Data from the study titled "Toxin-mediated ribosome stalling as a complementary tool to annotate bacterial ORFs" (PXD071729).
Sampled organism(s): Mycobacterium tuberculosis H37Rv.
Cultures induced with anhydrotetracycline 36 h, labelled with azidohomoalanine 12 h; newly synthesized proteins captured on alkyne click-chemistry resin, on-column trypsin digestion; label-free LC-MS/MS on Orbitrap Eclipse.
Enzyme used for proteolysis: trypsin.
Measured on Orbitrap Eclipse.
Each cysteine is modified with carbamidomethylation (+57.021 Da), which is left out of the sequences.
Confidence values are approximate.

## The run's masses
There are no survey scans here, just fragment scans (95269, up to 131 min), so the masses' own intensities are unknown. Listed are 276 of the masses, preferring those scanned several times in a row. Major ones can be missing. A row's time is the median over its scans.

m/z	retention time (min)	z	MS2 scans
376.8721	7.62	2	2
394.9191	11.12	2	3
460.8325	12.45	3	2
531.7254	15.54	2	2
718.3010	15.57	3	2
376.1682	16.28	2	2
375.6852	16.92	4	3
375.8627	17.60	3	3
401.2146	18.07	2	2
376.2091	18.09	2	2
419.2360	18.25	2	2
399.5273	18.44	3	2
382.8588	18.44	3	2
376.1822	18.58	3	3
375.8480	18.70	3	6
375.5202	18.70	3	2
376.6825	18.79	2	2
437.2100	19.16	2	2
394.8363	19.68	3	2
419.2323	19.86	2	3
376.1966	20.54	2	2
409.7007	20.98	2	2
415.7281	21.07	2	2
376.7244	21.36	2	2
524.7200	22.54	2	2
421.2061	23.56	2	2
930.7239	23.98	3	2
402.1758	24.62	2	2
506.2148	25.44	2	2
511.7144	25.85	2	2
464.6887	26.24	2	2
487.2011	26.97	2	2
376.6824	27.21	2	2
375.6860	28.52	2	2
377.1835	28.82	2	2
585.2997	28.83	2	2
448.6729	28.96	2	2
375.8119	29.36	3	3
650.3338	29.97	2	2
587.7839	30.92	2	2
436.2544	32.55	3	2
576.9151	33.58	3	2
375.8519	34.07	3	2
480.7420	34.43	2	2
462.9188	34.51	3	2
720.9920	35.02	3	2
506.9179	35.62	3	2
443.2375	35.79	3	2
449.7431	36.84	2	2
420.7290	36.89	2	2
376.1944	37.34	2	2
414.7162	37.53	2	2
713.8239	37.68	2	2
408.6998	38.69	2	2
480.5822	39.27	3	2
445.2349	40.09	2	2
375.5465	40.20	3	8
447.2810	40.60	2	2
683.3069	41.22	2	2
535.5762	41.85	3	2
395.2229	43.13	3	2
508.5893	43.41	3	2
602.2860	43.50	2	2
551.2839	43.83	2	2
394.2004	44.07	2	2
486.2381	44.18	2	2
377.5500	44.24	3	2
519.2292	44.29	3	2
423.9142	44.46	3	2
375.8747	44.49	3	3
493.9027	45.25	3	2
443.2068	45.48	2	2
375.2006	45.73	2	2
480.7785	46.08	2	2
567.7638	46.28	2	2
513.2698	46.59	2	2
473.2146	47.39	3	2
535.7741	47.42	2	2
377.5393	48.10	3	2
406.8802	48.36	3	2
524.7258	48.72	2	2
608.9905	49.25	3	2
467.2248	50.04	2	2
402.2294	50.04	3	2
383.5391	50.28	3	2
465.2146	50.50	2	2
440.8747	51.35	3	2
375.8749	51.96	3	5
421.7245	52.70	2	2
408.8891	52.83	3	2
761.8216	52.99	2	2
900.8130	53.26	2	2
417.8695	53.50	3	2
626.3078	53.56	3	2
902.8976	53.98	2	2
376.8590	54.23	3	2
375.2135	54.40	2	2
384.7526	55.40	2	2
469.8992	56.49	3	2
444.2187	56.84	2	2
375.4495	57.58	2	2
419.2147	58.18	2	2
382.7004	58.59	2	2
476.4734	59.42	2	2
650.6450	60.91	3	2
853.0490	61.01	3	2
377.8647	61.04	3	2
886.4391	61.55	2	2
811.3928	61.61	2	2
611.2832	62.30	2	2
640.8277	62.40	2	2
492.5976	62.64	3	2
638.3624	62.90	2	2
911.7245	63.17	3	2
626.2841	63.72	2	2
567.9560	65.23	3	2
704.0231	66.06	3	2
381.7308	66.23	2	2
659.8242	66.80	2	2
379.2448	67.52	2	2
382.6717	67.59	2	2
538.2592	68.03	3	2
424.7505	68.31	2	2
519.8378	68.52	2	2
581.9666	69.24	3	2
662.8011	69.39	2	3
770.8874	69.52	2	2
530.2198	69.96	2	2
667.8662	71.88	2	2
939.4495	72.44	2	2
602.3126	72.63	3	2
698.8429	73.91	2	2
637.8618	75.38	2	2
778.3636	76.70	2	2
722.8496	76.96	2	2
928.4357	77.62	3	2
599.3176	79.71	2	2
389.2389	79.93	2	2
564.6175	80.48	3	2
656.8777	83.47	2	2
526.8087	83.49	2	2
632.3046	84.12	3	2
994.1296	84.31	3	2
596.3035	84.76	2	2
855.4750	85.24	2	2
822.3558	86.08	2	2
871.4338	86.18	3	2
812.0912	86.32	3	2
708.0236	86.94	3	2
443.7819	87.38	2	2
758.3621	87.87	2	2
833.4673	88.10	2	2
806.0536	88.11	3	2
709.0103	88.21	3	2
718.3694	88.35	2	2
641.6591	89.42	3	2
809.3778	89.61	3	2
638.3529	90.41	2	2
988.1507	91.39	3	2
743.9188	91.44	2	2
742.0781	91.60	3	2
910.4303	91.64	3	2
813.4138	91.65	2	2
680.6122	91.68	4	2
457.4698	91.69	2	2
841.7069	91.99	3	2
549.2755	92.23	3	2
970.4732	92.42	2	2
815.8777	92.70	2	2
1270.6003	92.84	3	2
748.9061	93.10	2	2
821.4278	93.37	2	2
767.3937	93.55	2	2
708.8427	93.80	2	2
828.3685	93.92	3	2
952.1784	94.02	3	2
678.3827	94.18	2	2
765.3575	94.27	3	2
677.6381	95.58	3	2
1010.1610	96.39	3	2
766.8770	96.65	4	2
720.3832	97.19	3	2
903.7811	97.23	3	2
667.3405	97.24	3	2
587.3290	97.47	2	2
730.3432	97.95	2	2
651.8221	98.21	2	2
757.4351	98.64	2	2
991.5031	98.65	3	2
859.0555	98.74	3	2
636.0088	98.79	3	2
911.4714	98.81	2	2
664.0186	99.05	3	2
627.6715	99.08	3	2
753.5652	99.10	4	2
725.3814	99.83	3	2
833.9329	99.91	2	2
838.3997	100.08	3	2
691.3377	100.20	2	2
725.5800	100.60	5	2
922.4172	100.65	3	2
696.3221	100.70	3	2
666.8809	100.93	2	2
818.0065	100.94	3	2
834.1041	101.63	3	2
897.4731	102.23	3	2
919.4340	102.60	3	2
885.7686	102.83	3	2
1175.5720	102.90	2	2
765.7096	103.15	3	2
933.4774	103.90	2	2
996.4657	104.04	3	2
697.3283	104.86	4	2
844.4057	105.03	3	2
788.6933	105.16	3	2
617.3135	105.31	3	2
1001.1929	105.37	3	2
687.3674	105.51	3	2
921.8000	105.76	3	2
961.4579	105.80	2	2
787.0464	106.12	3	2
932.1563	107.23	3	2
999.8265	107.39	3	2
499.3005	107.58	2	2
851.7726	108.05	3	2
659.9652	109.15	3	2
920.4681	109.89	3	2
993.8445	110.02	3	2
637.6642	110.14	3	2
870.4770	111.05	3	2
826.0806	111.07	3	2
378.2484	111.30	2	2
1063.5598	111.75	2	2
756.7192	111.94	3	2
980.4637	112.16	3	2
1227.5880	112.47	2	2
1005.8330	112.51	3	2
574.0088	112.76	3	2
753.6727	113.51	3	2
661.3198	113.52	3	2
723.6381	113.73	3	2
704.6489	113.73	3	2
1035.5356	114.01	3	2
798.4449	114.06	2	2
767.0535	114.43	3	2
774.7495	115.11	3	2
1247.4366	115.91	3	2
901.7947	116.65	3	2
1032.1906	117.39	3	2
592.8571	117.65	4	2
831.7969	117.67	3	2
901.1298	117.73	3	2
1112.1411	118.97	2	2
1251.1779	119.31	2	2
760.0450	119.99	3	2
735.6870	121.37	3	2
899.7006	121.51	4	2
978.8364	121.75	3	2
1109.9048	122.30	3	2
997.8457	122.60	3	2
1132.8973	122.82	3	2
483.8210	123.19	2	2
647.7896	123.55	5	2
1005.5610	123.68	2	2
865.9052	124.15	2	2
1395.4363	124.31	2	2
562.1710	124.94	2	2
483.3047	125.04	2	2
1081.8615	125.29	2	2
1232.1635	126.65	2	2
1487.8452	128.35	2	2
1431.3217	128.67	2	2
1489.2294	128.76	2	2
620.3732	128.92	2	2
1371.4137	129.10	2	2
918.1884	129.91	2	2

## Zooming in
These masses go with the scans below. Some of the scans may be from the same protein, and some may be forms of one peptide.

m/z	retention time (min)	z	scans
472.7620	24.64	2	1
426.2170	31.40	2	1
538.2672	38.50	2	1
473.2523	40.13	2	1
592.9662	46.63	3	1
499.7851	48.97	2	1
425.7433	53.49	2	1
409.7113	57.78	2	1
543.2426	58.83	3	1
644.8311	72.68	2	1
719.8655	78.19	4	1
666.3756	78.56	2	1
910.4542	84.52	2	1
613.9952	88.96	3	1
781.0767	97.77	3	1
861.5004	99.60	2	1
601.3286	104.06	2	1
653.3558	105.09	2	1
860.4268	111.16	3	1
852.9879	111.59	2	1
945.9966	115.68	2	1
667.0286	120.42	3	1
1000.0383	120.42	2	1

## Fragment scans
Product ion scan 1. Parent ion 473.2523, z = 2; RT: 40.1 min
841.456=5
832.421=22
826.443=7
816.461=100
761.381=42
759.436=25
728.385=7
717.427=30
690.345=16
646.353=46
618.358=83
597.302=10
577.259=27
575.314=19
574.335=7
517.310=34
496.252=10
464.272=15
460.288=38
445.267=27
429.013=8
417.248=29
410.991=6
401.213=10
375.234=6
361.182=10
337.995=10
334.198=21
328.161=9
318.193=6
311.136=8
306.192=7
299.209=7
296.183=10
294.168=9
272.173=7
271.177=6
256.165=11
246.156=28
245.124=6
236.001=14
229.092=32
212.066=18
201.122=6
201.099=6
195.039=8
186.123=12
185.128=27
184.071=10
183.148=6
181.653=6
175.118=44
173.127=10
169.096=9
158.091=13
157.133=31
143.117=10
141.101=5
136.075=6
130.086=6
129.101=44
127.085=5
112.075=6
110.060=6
Candidate sequences:
1. IAAITDDAR (prob. 99%)
From: Uncharacterized protein Rv1278 (Rv1278, P9WM41)
Assigned peaks:
- y1, 175.118
- y7, 761.381
- a2, 157.133
- y2, 246.156
- b2, 185.128
- y5, 577.259
- y8, 832.421
- y6, 690.345
- y1-NH3, 158.091
- b3, 256.165
- y3, 361.182
Further peaks fit a co-eluting peptide: KGLADTALR (2+), giving b2 186.123, b3 299.209, y4 460.288, y5 575.314, y6 646.353, y7 759.436, y8 816.461

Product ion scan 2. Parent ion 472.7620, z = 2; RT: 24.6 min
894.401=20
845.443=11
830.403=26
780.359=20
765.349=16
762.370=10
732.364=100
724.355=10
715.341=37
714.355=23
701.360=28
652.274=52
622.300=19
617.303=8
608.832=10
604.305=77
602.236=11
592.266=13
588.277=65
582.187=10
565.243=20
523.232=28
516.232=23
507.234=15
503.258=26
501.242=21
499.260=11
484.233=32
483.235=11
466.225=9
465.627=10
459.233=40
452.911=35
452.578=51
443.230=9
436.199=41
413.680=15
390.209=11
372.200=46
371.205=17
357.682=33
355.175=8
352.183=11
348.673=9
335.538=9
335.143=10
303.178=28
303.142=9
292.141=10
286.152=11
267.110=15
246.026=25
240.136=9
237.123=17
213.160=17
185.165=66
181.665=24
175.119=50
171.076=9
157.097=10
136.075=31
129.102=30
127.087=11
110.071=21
Candidate sequences:
1. VLQTAEQR (prob. 99%)
From: Uncharacterized protein Rv1278 (Rv1278, P9WM41)
Assigned peaks:
- y6, 732.364
- y5, 604.305
- a2, 185.165
- y1, 175.119
- y6-NH3, 715.341
- y6-H2O++, 357.682
- y2, 303.178
- y4, 503.258
- y6-H2O, 714.355
- b2, 213.160
- y7, 845.443
- y2-NH3, 286.152

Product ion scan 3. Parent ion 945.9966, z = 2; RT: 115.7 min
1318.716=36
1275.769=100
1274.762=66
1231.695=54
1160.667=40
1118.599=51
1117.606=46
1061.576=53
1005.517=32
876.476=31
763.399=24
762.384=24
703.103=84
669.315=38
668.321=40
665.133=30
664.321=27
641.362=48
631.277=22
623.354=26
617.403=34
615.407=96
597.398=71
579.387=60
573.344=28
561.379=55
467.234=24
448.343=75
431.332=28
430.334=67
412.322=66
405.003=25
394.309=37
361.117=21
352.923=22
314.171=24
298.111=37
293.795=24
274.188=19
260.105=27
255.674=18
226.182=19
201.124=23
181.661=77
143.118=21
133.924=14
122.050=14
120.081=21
Candidate sequences:
1. VCAELSAVTLTEELLSR (prob. 90%)
From: Uncharacterized protein Rv1278 (Rv1278, P9WM41)
Assigned peaks:
- y11, 1231.695
- y9, 1061.576
- y10, 1160.667
- y12, 1318.716
- b2, 260.105

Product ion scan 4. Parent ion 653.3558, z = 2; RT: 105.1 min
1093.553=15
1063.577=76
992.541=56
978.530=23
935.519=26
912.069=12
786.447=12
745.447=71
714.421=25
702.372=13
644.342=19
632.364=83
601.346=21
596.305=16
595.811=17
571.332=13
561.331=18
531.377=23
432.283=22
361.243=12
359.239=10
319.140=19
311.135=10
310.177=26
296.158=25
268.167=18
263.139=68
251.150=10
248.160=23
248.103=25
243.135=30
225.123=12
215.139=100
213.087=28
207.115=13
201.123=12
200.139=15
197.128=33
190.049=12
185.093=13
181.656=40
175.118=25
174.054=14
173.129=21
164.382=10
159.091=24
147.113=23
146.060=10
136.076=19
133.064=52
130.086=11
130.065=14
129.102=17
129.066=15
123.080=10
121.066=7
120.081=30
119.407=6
Candidate sequences:
1. ELAGW[Trp->Kynurenin]LAEALTK (prob. 90%)
From: Arginine--tRNA ligase (argS, P9WFW5)
Assigned peaks:
- a2, 215.139
- y6, 632.364
- y10, 1063.577
- y7, 745.447
- y9, 992.541
- b2, 243.135
- y8, 935.519
- b3-H2O, 296.158
- internal-GW[Trp->Kynurenin], 248.103
- Imm-W, 159.091
- y2, 248.160
- y1, 147.113
- y4, 432.283
- internal-AGW[Trp->Kynurenin], 319.140
- precursor-H2O++, 644.342
- y5, 561.331
- y1-H2O, 129.102
- internal-AG, 129.066
- y3, 361.243
- b2-H2O, 225.123
- y1-NH3, 130.086

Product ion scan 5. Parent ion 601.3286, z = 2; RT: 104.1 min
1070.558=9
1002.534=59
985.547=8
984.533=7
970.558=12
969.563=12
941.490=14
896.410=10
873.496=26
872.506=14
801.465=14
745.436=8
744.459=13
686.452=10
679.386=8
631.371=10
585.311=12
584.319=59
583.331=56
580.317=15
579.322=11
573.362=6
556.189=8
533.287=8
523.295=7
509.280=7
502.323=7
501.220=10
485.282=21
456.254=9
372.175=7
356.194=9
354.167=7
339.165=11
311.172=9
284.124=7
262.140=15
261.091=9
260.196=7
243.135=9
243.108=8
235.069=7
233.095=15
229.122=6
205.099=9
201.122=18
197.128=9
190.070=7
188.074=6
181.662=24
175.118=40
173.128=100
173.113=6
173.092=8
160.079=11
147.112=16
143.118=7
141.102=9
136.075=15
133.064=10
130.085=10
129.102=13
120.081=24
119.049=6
Candidate sequences:
1. MTPADLAELLK (prob. 99%)
From: Arginine--tRNA ligase (argS, P9WFW5)
Assigned peaks:
- y9++, 485.282
- y1, 147.112
- b2, 233.095
- y7, 801.465
- y8, 872.506
- y1-H2O, 129.102
- y9 M+1, 970.558
- y9, 969.563
- y1-NH3, 130.085
- y6, 686.452
- a2, 205.099
- y2, 260.196
- y4, 502.323
- y5, 573.362

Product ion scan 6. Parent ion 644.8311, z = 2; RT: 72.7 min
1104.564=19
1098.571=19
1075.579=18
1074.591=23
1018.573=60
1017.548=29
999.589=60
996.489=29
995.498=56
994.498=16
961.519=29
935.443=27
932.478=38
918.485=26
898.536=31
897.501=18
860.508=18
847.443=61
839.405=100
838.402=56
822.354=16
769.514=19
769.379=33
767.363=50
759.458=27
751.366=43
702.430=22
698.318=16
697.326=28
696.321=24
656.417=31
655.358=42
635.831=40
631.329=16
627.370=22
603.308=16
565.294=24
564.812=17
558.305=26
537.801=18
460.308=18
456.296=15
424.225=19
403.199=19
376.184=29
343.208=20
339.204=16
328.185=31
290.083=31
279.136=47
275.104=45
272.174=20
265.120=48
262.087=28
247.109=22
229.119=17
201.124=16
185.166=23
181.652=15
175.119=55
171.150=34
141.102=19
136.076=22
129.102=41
Candidate sequences:
1. CETELTVLAPR (prob. 99%)
From: Uncharacterized protein Rv1278 (Rv1278, P9WM41)
Assigned peaks:
- y9, 999.589
- y1, 175.119
- precursor-H2O++, 635.831
- b2, 290.083
- y8, 898.536
- y6, 656.417
- a2, 262.087
- y3, 343.208
- y2, 272.174
- y10++, 564.812
- y4, 456.296
Further peaks fit a co-eluting peptide: AAQGTTGPLFIGR (2+), giving y6 702.430, y7 759.458, y8 860.508, y10 1018.573

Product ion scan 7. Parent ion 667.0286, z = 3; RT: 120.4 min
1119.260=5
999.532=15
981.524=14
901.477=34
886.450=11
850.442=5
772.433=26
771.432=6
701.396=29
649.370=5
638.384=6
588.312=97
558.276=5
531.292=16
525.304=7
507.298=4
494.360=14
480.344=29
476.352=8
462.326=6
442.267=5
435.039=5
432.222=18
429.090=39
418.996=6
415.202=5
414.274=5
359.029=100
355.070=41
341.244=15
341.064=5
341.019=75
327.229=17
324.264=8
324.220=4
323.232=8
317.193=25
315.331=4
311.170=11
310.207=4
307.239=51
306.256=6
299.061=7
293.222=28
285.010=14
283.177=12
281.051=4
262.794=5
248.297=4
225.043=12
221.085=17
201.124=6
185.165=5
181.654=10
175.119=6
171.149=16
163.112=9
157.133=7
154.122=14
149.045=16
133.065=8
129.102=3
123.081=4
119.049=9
Candidate sequences:
1. AGTVLTLDDLVEAIGVDAAR (prob. 99%)
From: Arginine--tRNA ligase (argS, P9WFW5)
Assigned peaks:
- y6, 588.312
- y9, 901.477
- y7, 701.396
- y8, 772.433
- y3, 317.193
- y4, 432.222
- y5, 531.292
- b10, 999.532
- b10-H2O, 981.524
- b4-H2O, 311.170
- b9, 886.450
- b6-H2O, 525.304
- b7-H2O, 638.384
- y1, 175.119
- b8, 771.432
- a5, 414.274
- b5, 442.267

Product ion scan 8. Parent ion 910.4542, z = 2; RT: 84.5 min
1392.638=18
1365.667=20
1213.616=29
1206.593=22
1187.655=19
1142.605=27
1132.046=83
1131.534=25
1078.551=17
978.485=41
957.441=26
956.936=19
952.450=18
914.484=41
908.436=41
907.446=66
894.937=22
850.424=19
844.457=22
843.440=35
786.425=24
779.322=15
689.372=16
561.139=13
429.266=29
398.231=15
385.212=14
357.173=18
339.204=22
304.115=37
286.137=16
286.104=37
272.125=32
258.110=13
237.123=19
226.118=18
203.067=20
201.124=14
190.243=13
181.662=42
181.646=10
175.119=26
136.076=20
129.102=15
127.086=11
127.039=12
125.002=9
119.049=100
Candidate sequences:
1. VDGIASAEVAGPGFINM[Oxidation]R (prob. 90%)
From: Arginine--tRNA ligase (argS, P9WFW5)
Assigned peaks:
- y8, 907.446
- y9, 978.485
- y9-CH4SO, 914.484
- b3, 272.125
- y11-CH4SO, 1142.605
- y1, 175.119
- y7-CH4SO, 786.425
- y11, 1206.593
- y7, 850.424
- y6-CH4SO, 689.372
- b4, 385.212

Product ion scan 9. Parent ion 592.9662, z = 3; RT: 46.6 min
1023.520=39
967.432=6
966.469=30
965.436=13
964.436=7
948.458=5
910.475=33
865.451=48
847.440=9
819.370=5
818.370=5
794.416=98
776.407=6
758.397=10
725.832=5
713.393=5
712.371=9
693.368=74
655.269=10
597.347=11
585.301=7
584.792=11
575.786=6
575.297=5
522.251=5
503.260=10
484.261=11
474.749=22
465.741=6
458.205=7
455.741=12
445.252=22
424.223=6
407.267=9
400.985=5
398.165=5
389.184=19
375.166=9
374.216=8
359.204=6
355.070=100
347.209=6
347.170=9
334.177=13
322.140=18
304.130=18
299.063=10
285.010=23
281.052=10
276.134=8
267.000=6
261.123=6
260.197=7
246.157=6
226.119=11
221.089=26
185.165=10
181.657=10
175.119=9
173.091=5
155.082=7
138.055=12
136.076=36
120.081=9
Candidate sequences:
1. VLPQGDEQPTDLHTAR (prob. 90%)
From: Arginine--tRNA ligase (argS, P9WFW5)
Assigned peaks:
- y8, 910.475
- y8++, 455.741
- y5, 597.347
- y4, 484.261
- a2, 185.165
- y1, 175.119
- y6, 712.371
- y2, 246.157
- y3, 347.209
- y10-NH3++, 575.786
- y13-NH3++, 725.832
- y14+++, 522.251
Further peaks fit a co-eluting peptide: YGTATTFAQAR (2+), giving b3 322.140, y3 374.216, y4 445.252, y6 693.368, y7 794.416, y8 865.451, y10 1023.520

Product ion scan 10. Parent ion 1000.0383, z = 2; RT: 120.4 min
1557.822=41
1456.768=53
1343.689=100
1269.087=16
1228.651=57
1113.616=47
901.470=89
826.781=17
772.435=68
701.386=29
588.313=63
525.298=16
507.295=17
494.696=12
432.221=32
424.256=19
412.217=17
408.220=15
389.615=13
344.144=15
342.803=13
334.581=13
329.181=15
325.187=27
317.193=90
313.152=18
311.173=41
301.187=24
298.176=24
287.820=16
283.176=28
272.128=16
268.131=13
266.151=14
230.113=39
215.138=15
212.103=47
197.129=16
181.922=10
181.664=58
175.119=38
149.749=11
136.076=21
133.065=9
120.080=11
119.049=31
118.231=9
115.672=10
The same neutral mass as scan 7, in a different charge state and at about the same time. Recurring here: that scan's y1, y3, y4, y6, y7, y8 and y9.
Candidate sequences:
1. AGTVLTLDDLVEAIGVDAAR (prob. 99%)
From: Arginine--tRNA ligase (argS, P9WFW5)
Assigned peaks:
- y13, 1343.689
- y3, 317.193
- y9, 901.470
- y8, 772.435
- y6, 588.313
- y12, 1228.651
- y14, 1456.768
- y11, 1113.616
- b3-H2O, 212.103
- y15, 1557.822
- b4-H2O, 311.173
- b3, 230.113
- y1, 175.119
- y4, 432.221
- y7, 701.386
- a4, 301.187
- b5-H2O, 424.256
- internal-LT-H2O, 197.129
- b6-H2O, 525.298
- b4, 329.181
- internal-LT, 215.138
- internal-LDD, 344.144

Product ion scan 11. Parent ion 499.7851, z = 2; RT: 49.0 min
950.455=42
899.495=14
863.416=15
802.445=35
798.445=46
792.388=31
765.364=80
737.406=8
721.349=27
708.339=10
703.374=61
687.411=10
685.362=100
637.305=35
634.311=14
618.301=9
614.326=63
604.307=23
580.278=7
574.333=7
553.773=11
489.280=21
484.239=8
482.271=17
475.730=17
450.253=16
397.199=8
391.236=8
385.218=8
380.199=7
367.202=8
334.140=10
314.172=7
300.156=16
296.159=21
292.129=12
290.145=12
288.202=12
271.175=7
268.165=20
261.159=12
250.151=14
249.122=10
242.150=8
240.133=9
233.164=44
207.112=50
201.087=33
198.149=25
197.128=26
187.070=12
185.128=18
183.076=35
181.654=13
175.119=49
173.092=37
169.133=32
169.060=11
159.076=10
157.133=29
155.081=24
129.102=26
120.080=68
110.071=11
Candidate sequences:
1. VPVVDTNVR (prob. 99%)
From: Adenine DNA glycosylase (mutY, P9WQ09)
Assigned peaks:
- y6-H2O, 685.362
- y6, 703.374
- y1, 175.119
- y7, 802.445
- a2, 169.133
- b2, 197.128
- y5, 604.307
- y4, 489.280
- y8++, 450.253
- y8, 899.495
- internal-VVD, 314.172

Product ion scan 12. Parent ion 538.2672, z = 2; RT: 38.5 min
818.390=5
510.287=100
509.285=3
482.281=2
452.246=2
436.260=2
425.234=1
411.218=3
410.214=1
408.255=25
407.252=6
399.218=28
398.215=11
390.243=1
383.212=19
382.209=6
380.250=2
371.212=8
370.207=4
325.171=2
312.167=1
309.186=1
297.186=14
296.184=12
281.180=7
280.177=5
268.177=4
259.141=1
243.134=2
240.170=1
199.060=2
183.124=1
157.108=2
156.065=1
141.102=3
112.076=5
Candidate sequences:
1. ASVGDDELAAK (prob. 60%)
From: Uncharacterized protein Rv1278 (Rv1278, P9WM41), if the peptide is right
Assigned peaks:
- y8, 818.390

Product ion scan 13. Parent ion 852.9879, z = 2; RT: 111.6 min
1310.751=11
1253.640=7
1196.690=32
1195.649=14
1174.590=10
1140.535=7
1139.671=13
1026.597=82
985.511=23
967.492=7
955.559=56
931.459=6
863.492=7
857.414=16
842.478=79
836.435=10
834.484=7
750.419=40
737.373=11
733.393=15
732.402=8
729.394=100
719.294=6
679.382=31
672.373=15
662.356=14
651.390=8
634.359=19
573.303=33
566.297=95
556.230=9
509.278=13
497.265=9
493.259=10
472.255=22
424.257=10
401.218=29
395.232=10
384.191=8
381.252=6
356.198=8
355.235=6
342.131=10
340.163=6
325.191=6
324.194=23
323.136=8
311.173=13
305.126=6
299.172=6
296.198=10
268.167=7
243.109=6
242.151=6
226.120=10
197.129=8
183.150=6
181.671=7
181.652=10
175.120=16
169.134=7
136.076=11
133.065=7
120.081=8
Candidate sequences:
1. [Gln->pyro-Glu]-QVIANGLAIIGVTAPER (prob. 99%)
From: Arginine--tRNA ligase (argS, P9WFW5)
Assigned peaks:
- y7, 729.394
- b6, 566.297
- y10, 1026.597
- y8, 842.478
- y9, 955.559
- b8, 750.419
- y5, 573.303
- b7, 679.382
- y3, 401.218
- b3, 324.194
- y4, 472.255
- y1, 175.120
- b8-NH3, 733.393
- y6, 672.373
- b7-NH3, 662.356
- b5, 509.278
- y13, 1310.751
- a3, 296.198
- b4, 395.232
- a7, 651.390
- internal-IANG, 356.198
- y3-NH3, 384.191
- b8-H2O, 732.402
- internal-GLA, 242.151
- internal-IAN, 299.172
- internal-ANG, 243.109
- internal-GLAI, 355.235

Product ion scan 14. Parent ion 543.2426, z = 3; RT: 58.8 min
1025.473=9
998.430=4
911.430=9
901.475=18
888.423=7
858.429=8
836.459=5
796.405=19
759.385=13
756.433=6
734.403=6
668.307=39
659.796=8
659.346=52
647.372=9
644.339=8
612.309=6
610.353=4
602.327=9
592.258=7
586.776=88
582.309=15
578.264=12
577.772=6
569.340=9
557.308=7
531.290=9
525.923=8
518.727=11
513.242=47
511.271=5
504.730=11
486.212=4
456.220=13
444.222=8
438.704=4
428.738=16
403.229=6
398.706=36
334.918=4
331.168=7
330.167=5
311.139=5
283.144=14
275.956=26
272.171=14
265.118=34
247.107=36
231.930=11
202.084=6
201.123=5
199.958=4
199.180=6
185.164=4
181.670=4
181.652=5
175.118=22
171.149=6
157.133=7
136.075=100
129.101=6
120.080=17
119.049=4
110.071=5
Candidate sequences:
1. EYYFNDHGAQIDR (prob. 99%)
From: Arginine--tRNA ligase (argS, P9WFW5)
Assigned peaks:
- Imm-Y, 136.075
- y10++, 586.776
- y6, 659.346
- y9++, 513.242
- y11++, 668.307
- y7++, 398.706
- a2, 265.118
- y1, 175.118
- y7, 796.405
- Imm-F, 120.080
- internal-YF-CO, 283.144
- y8++, 456.220
- y10-NH3++, 578.264
- y9-NH3++, 504.730
- y8, 911.430
- y5, 602.327
- y9, 1025.473
- y4, 531.290
- y11-NH3++, 659.796
- y10-H2O++, 577.772
- y3, 403.229
- internal-YF, 311.139
- Imm-H, 110.071
Further peaks fit a co-eluting peptide: M[Oxidation]LHLAPNTSSNIVSK (3+), giving b4 511.271, b5 582.309, y6 647.372, y7 734.403

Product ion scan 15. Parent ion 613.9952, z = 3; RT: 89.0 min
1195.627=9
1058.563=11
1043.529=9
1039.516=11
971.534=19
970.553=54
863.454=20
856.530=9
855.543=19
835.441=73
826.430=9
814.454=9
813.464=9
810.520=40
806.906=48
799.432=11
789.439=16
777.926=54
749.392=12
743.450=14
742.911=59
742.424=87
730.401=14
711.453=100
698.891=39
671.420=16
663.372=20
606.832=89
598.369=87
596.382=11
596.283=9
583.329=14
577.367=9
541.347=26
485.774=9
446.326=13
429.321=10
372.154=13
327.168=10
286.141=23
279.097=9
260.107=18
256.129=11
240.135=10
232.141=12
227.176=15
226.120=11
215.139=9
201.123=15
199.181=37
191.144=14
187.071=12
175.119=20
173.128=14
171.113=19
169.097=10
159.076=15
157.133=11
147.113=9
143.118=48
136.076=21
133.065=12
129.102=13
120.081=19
Candidate sequences:
1. GLDASALPQMVTVERPR (prob. 90%)
From: Arginine--tRNA ligase (argS, P9WFW5)
Assigned peaks:
- y10++, 606.832
- y15++, 835.441
- y14++, 777.926
- a2, 143.118
- y12++, 698.891
- b3, 286.141
- y11++, 663.372
- y1, 175.119
- b2, 171.113
- y10-NH3, 1195.627
- y15-H2O++, 826.430

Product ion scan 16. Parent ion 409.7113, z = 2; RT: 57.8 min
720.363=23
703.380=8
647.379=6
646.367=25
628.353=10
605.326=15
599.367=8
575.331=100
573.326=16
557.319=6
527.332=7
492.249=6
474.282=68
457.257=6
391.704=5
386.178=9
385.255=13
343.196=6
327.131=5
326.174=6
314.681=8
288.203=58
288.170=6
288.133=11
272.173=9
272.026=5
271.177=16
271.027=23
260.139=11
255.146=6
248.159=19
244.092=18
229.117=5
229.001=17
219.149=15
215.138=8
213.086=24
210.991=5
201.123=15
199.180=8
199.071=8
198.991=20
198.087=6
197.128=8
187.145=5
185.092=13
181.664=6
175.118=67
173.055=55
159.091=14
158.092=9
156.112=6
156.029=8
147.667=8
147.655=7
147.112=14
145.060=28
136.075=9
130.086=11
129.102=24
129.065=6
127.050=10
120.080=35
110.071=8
Candidate sequences:
1. DGATWLR (prob. 99%)
From: Arginine--tRNA ligase (argS, P9WFW5)
Assigned peaks:
- y4, 575.331
- y3, 474.282
- y1, 175.118
- y2, 288.203
- b2, 173.055
- a2, 145.060
- y5, 646.367
- b3, 244.092
- y2-NH3, 271.177
- Imm-W, 159.091
- internal-TW, 288.133
- internal-TW-CO, 260.139
- y5-H2O, 628.353
- y1-NH3, 158.092
- y5-H2O++, 314.681
- internal-GA, 129.065
- y4-H2O, 557.319
- y3-NH3, 457.257
- y4++, 288.170
- y6-H2O++, 343.196
- b4-H2O, 327.131

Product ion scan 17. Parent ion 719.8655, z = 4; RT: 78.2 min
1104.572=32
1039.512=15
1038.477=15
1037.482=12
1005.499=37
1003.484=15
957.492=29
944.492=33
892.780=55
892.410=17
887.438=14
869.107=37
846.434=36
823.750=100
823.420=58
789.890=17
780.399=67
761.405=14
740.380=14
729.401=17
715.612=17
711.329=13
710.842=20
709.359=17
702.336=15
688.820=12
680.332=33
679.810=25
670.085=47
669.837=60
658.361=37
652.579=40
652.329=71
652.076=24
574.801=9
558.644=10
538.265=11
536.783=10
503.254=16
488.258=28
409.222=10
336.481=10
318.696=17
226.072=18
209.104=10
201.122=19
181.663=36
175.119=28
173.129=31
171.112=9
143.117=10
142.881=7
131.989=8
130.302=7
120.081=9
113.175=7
Candidate sequences: no confident match
Several fragments fit a peptide of similar m/z: VSAEHGVPDIVVNNAGIGQAGR (3+), giving y1 175.119, y5 488.258, y7 658.361, b7 680.332, y8 729.401, b9 892.410, y10 957.492, b10 1005.499, b11 1104.572

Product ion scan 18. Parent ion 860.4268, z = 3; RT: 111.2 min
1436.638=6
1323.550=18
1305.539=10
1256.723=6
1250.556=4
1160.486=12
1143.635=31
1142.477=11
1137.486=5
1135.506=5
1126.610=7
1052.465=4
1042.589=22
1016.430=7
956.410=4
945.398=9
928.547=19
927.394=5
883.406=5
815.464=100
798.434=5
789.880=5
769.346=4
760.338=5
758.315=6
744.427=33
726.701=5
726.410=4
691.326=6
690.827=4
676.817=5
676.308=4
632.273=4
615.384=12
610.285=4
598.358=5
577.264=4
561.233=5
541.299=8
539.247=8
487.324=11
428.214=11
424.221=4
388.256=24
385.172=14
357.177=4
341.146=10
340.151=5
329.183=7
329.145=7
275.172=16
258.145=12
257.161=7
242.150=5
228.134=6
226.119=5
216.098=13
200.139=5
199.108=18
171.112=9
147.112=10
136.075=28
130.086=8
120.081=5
Candidate sequences:
1. GEPTPQDGYAGSYITNIAEQVLQK (prob. 99%)
From: Arginine--tRNA ligase (argS, P9WFW5)
Assigned peaks:
- y7, 815.464
- y6, 744.427
- y10, 1143.635
- Imm-Y, 136.075
- y3, 388.256
- y9, 1042.589
- y8, 928.547
- internal-PT, 199.108
- b13, 1323.550
- y2, 275.172
- b4, 385.172
- internal-TN, 216.098
- b12, 1160.486
- y2-NH3, 258.145
- y5, 615.384
- b12-H2O, 1142.477
- y4, 487.324
- internal-NIAE, 428.214
- internal-PQD, 341.146
- y1, 147.112
- b13-H2O, 1305.539
- b9, 945.398
- internal-PT-CO, 171.112
- internal-PTPQD, 539.247
- y1-NH3, 130.086
- b10, 1016.430
- internal-ITN, 329.183
- y2-H2O, 257.161
- internal-AEQ, 329.145
- y10-NH3, 1126.610
- y11, 1256.723
- b14, 1436.638
- internal-NI, 228.134
- y7-NH3, 798.434
- internal-LQ, 242.150
- internal-NI-CO, 200.139
- internal-PQ, 226.119
- y5-NH3, 598.358
- b9-H2O, 927.394
- internal-PQDGY, 561.233
- y6-H2O, 726.410
- internal-PQDGYA, 632.273
- a4, 357.177
- b6, 610.285
- internal-PTPQ, 424.221

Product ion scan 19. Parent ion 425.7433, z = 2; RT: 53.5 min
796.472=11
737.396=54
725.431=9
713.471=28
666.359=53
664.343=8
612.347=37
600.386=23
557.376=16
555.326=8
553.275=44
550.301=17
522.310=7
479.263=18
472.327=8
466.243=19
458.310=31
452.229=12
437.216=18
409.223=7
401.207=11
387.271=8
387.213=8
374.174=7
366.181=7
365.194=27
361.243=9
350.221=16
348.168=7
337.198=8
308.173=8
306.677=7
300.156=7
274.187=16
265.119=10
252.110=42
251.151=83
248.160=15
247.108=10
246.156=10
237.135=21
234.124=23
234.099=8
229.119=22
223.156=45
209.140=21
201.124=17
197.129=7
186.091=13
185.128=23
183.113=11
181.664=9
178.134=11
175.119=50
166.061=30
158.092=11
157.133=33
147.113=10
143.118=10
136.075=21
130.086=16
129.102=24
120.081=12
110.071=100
Candidate sequences:
1. LALTNYR (prob. 90%)
From: Uncharacterized protein Rv1278 (Rv1278, P9WM41)
Assigned peaks:
- y6, 737.396
- y5, 666.359
- y1, 175.119
- y4, 553.275
- a2, 157.133
- b2, 185.128
- Imm-Y, 136.075
- y3, 452.229
- y1-NH3, 158.092
Further peaks fit a co-eluting peptide: IHVEALGGHLTK (3+), giving y1 147.113, y2 248.160, b2 251.151, b3 350.221, y3 361.243, b4 479.263, b5 550.301, y5 555.326, y6 612.347, y7 725.431, y8 796.472

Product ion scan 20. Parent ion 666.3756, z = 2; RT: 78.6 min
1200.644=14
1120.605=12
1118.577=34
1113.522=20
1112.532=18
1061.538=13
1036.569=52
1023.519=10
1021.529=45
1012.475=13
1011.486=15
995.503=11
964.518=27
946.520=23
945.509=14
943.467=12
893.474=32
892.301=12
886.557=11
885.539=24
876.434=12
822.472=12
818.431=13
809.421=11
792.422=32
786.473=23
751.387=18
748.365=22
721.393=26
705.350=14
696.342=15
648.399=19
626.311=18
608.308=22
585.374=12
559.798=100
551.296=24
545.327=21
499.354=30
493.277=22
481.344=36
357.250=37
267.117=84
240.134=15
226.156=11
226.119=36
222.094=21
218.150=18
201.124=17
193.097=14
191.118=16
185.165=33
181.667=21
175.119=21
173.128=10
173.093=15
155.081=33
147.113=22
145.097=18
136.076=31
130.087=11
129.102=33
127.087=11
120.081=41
Candidate sequences:
1. IVPGATALDFQAK as its M+1 isotope (prob. 99%)
From: Uncharacterized protein Rv1278 (Rv1278, P9WM41)
Assigned peaks:
- y11++, 559.798
- y10, 1021.529
- Imm-F, 120.081
- internal-PGA, 226.119
- y11, 1118.577
- y1-H2O, 129.102
- a2, 185.165
- y8, 893.474
- y7, 792.422
- y9, 964.518
- y6, 721.393
- y5, 608.308
- y4, 493.277
- y1, 147.113
- y2, 218.150
- y2-NH3, 201.124
- y12-NH3, 1200.644
- y8-NH3, 876.434
- y1-NH3, 130.087

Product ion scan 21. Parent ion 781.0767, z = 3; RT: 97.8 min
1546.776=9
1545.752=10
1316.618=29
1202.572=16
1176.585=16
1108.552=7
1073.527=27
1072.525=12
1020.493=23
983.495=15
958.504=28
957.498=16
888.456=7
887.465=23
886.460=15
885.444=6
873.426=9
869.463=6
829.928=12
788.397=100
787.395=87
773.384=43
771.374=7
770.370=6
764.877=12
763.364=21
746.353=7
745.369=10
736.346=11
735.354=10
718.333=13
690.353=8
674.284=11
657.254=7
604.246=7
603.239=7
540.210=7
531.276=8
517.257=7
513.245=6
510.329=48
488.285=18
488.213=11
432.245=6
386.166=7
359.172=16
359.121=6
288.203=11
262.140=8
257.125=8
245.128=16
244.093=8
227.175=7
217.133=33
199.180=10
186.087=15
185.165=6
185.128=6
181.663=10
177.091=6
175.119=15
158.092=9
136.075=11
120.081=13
Candidate sequences:
1. NAAELALIPDTNHLELLNHDK (prob. 90%)
From: Arginine--tRNA ligase (argS, P9WFW5)
Assigned peaks:
- y13++, 773.384
- y15++, 886.460
- b2, 186.087
- y14++, 829.928
- y13-NH3++, 764.877
- y13, 1545.752
- a2, 158.092
- y2, 262.140
- b3, 257.125
- b4, 386.166
- y4, 513.245

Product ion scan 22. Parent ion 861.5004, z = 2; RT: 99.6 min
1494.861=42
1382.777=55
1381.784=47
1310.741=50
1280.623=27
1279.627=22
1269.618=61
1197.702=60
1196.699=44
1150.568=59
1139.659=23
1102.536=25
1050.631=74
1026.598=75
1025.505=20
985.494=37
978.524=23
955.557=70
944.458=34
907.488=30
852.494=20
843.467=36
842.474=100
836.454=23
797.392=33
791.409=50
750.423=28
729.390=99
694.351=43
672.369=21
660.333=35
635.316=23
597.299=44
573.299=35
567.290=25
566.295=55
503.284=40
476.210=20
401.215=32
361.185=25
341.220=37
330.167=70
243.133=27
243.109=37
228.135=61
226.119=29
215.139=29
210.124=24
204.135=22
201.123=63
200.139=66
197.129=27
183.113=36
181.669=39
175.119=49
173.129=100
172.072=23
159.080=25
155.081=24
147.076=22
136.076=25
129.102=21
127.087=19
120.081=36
Against scan 13, the neutral mass is about 17.03 Da heavier. Recurring here: that scan's y3, y5, y6, y7, y8, y9, y10 and y13. Shifted by that mass: scan 13's b3 to 341.220.
Candidate sequences:
1. QVIANGLAIIGVTAPER (prob. 99%)
From: Arginine--tRNA ligase (argS, P9WFW5)
Assigned peaks:
- y8, 842.474
- internal-VT-CO, 173.129
- y7, 729.390
- y10, 1026.598
- b11, 1050.631
- y9, 955.557
- a2, 200.139
- internal-VT, 201.123
- b2, 228.135
- y12 M+1, 1197.702
- y14 M+1, 1382.777
- b6-NH3, 566.295
- y13, 1310.741
- y1, 175.119
- y14, 1381.784
- y12, 1196.699
- y15, 1494.861
- internal-ANG, 243.109
- b3, 341.220
- internal-VT-H2O, 183.113
- y5, 573.299
- y3, 401.215
- b2-H2O, 210.124
- internal-NG, 172.072
- y6, 672.369
- precursor-H2O++, 852.494

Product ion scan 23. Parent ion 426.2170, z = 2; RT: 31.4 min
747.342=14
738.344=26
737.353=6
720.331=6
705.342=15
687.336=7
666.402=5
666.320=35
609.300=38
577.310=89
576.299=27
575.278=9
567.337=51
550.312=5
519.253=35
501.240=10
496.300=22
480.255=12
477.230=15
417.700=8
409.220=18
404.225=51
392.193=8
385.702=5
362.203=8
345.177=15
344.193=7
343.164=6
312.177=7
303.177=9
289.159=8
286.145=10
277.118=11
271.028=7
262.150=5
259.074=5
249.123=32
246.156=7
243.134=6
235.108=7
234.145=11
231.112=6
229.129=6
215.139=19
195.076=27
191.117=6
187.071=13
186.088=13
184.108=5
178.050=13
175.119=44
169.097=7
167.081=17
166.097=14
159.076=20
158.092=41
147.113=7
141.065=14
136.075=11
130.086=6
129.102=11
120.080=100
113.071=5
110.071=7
Candidate sequences:
1. IEAEYAR (prob. 99%)
From: Uncharacterized protein Rv1278 (Rv1278, P9WM41)
Assigned peaks:
- y1, 175.119
- y1-NH3, 158.092
- y5, 609.300
- y6, 738.344
- a2, 215.139
- y3, 409.220
- Imm-Y, 136.075
- y3-NH3, 392.193
- precursor-NH3++, 417.700
- y2, 246.156
- b2, 243.134
- y2-NH3, 229.129
- y6-H2O, 720.331

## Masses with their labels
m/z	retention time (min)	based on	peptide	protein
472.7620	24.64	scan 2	VLQTAEQR	Rv1278
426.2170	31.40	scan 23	IEAEYAR	Rv1278
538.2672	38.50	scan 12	ASVGDDELAAK (uncertain)	Rv1278, if the peptide is right
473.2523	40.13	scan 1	IAAITDDAR	Rv1278
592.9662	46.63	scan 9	VLPQGDEQPTDLHTAR	argS
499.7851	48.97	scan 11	VPVVDTNVR	mutY
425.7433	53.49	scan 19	LALTNYR	Rv1278
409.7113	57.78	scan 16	DGATWLR	argS
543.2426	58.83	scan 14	EYYFNDHGAQIDR	argS
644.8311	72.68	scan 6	CETELTVLAPR	Rv1278
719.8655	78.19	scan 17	not assigned	-
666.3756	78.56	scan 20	IVPGATALDFQAK as its M+1 isotope	Rv1278
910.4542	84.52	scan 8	VDGIASAEVAGPGFINM[Oxidation]R	argS
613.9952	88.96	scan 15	GLDASALPQMVTVERPR	argS
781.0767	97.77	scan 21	NAAELALIPDTNHLELLNHDK	argS
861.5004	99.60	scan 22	QVIANGLAIIGVTAPER	argS
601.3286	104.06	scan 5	MTPADLAELLK	argS
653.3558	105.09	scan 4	ELAGW[Trp->Kynurenin]LAEALTK	argS
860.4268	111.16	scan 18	GEPTPQDGYAGSYITNIAEQVLQK	argS
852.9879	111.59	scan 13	[Gln->pyro-Glu]-QVIANGLAIIGVTAPER	argS
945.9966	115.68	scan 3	VCAELSAVTLTEELLSR	Rv1278
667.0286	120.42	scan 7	AGTVLTLDDLVEAIGVDAAR	argS
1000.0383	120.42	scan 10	AGTVLTLDDLVEAIGVDAAR	argS

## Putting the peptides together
- Scans 1, 2, 3, 6, 19, 20 and 23: 7 peptides of Uncharacterized protein Rv1278 (Rv1278, P9WM41). These scans cover residues 6-12, 94-104, 177-183, 257-265, 380-396, 463-475 and 638-645 of its 875 residues. Scan 12 may belong here too.
- Scans 4, 5, 7, 8, 9, 10, 13, 14, 15, 16, 18, 21 and 22: 11 peptides of Arginine--tRNA ligase (argS, P9WFW5). These scans cover residues 1-11, 22-38, 63-92, 164-176, 187-210, 281-287, 379-398, 442-462, 509-524 and 533-549 of its 550 residues.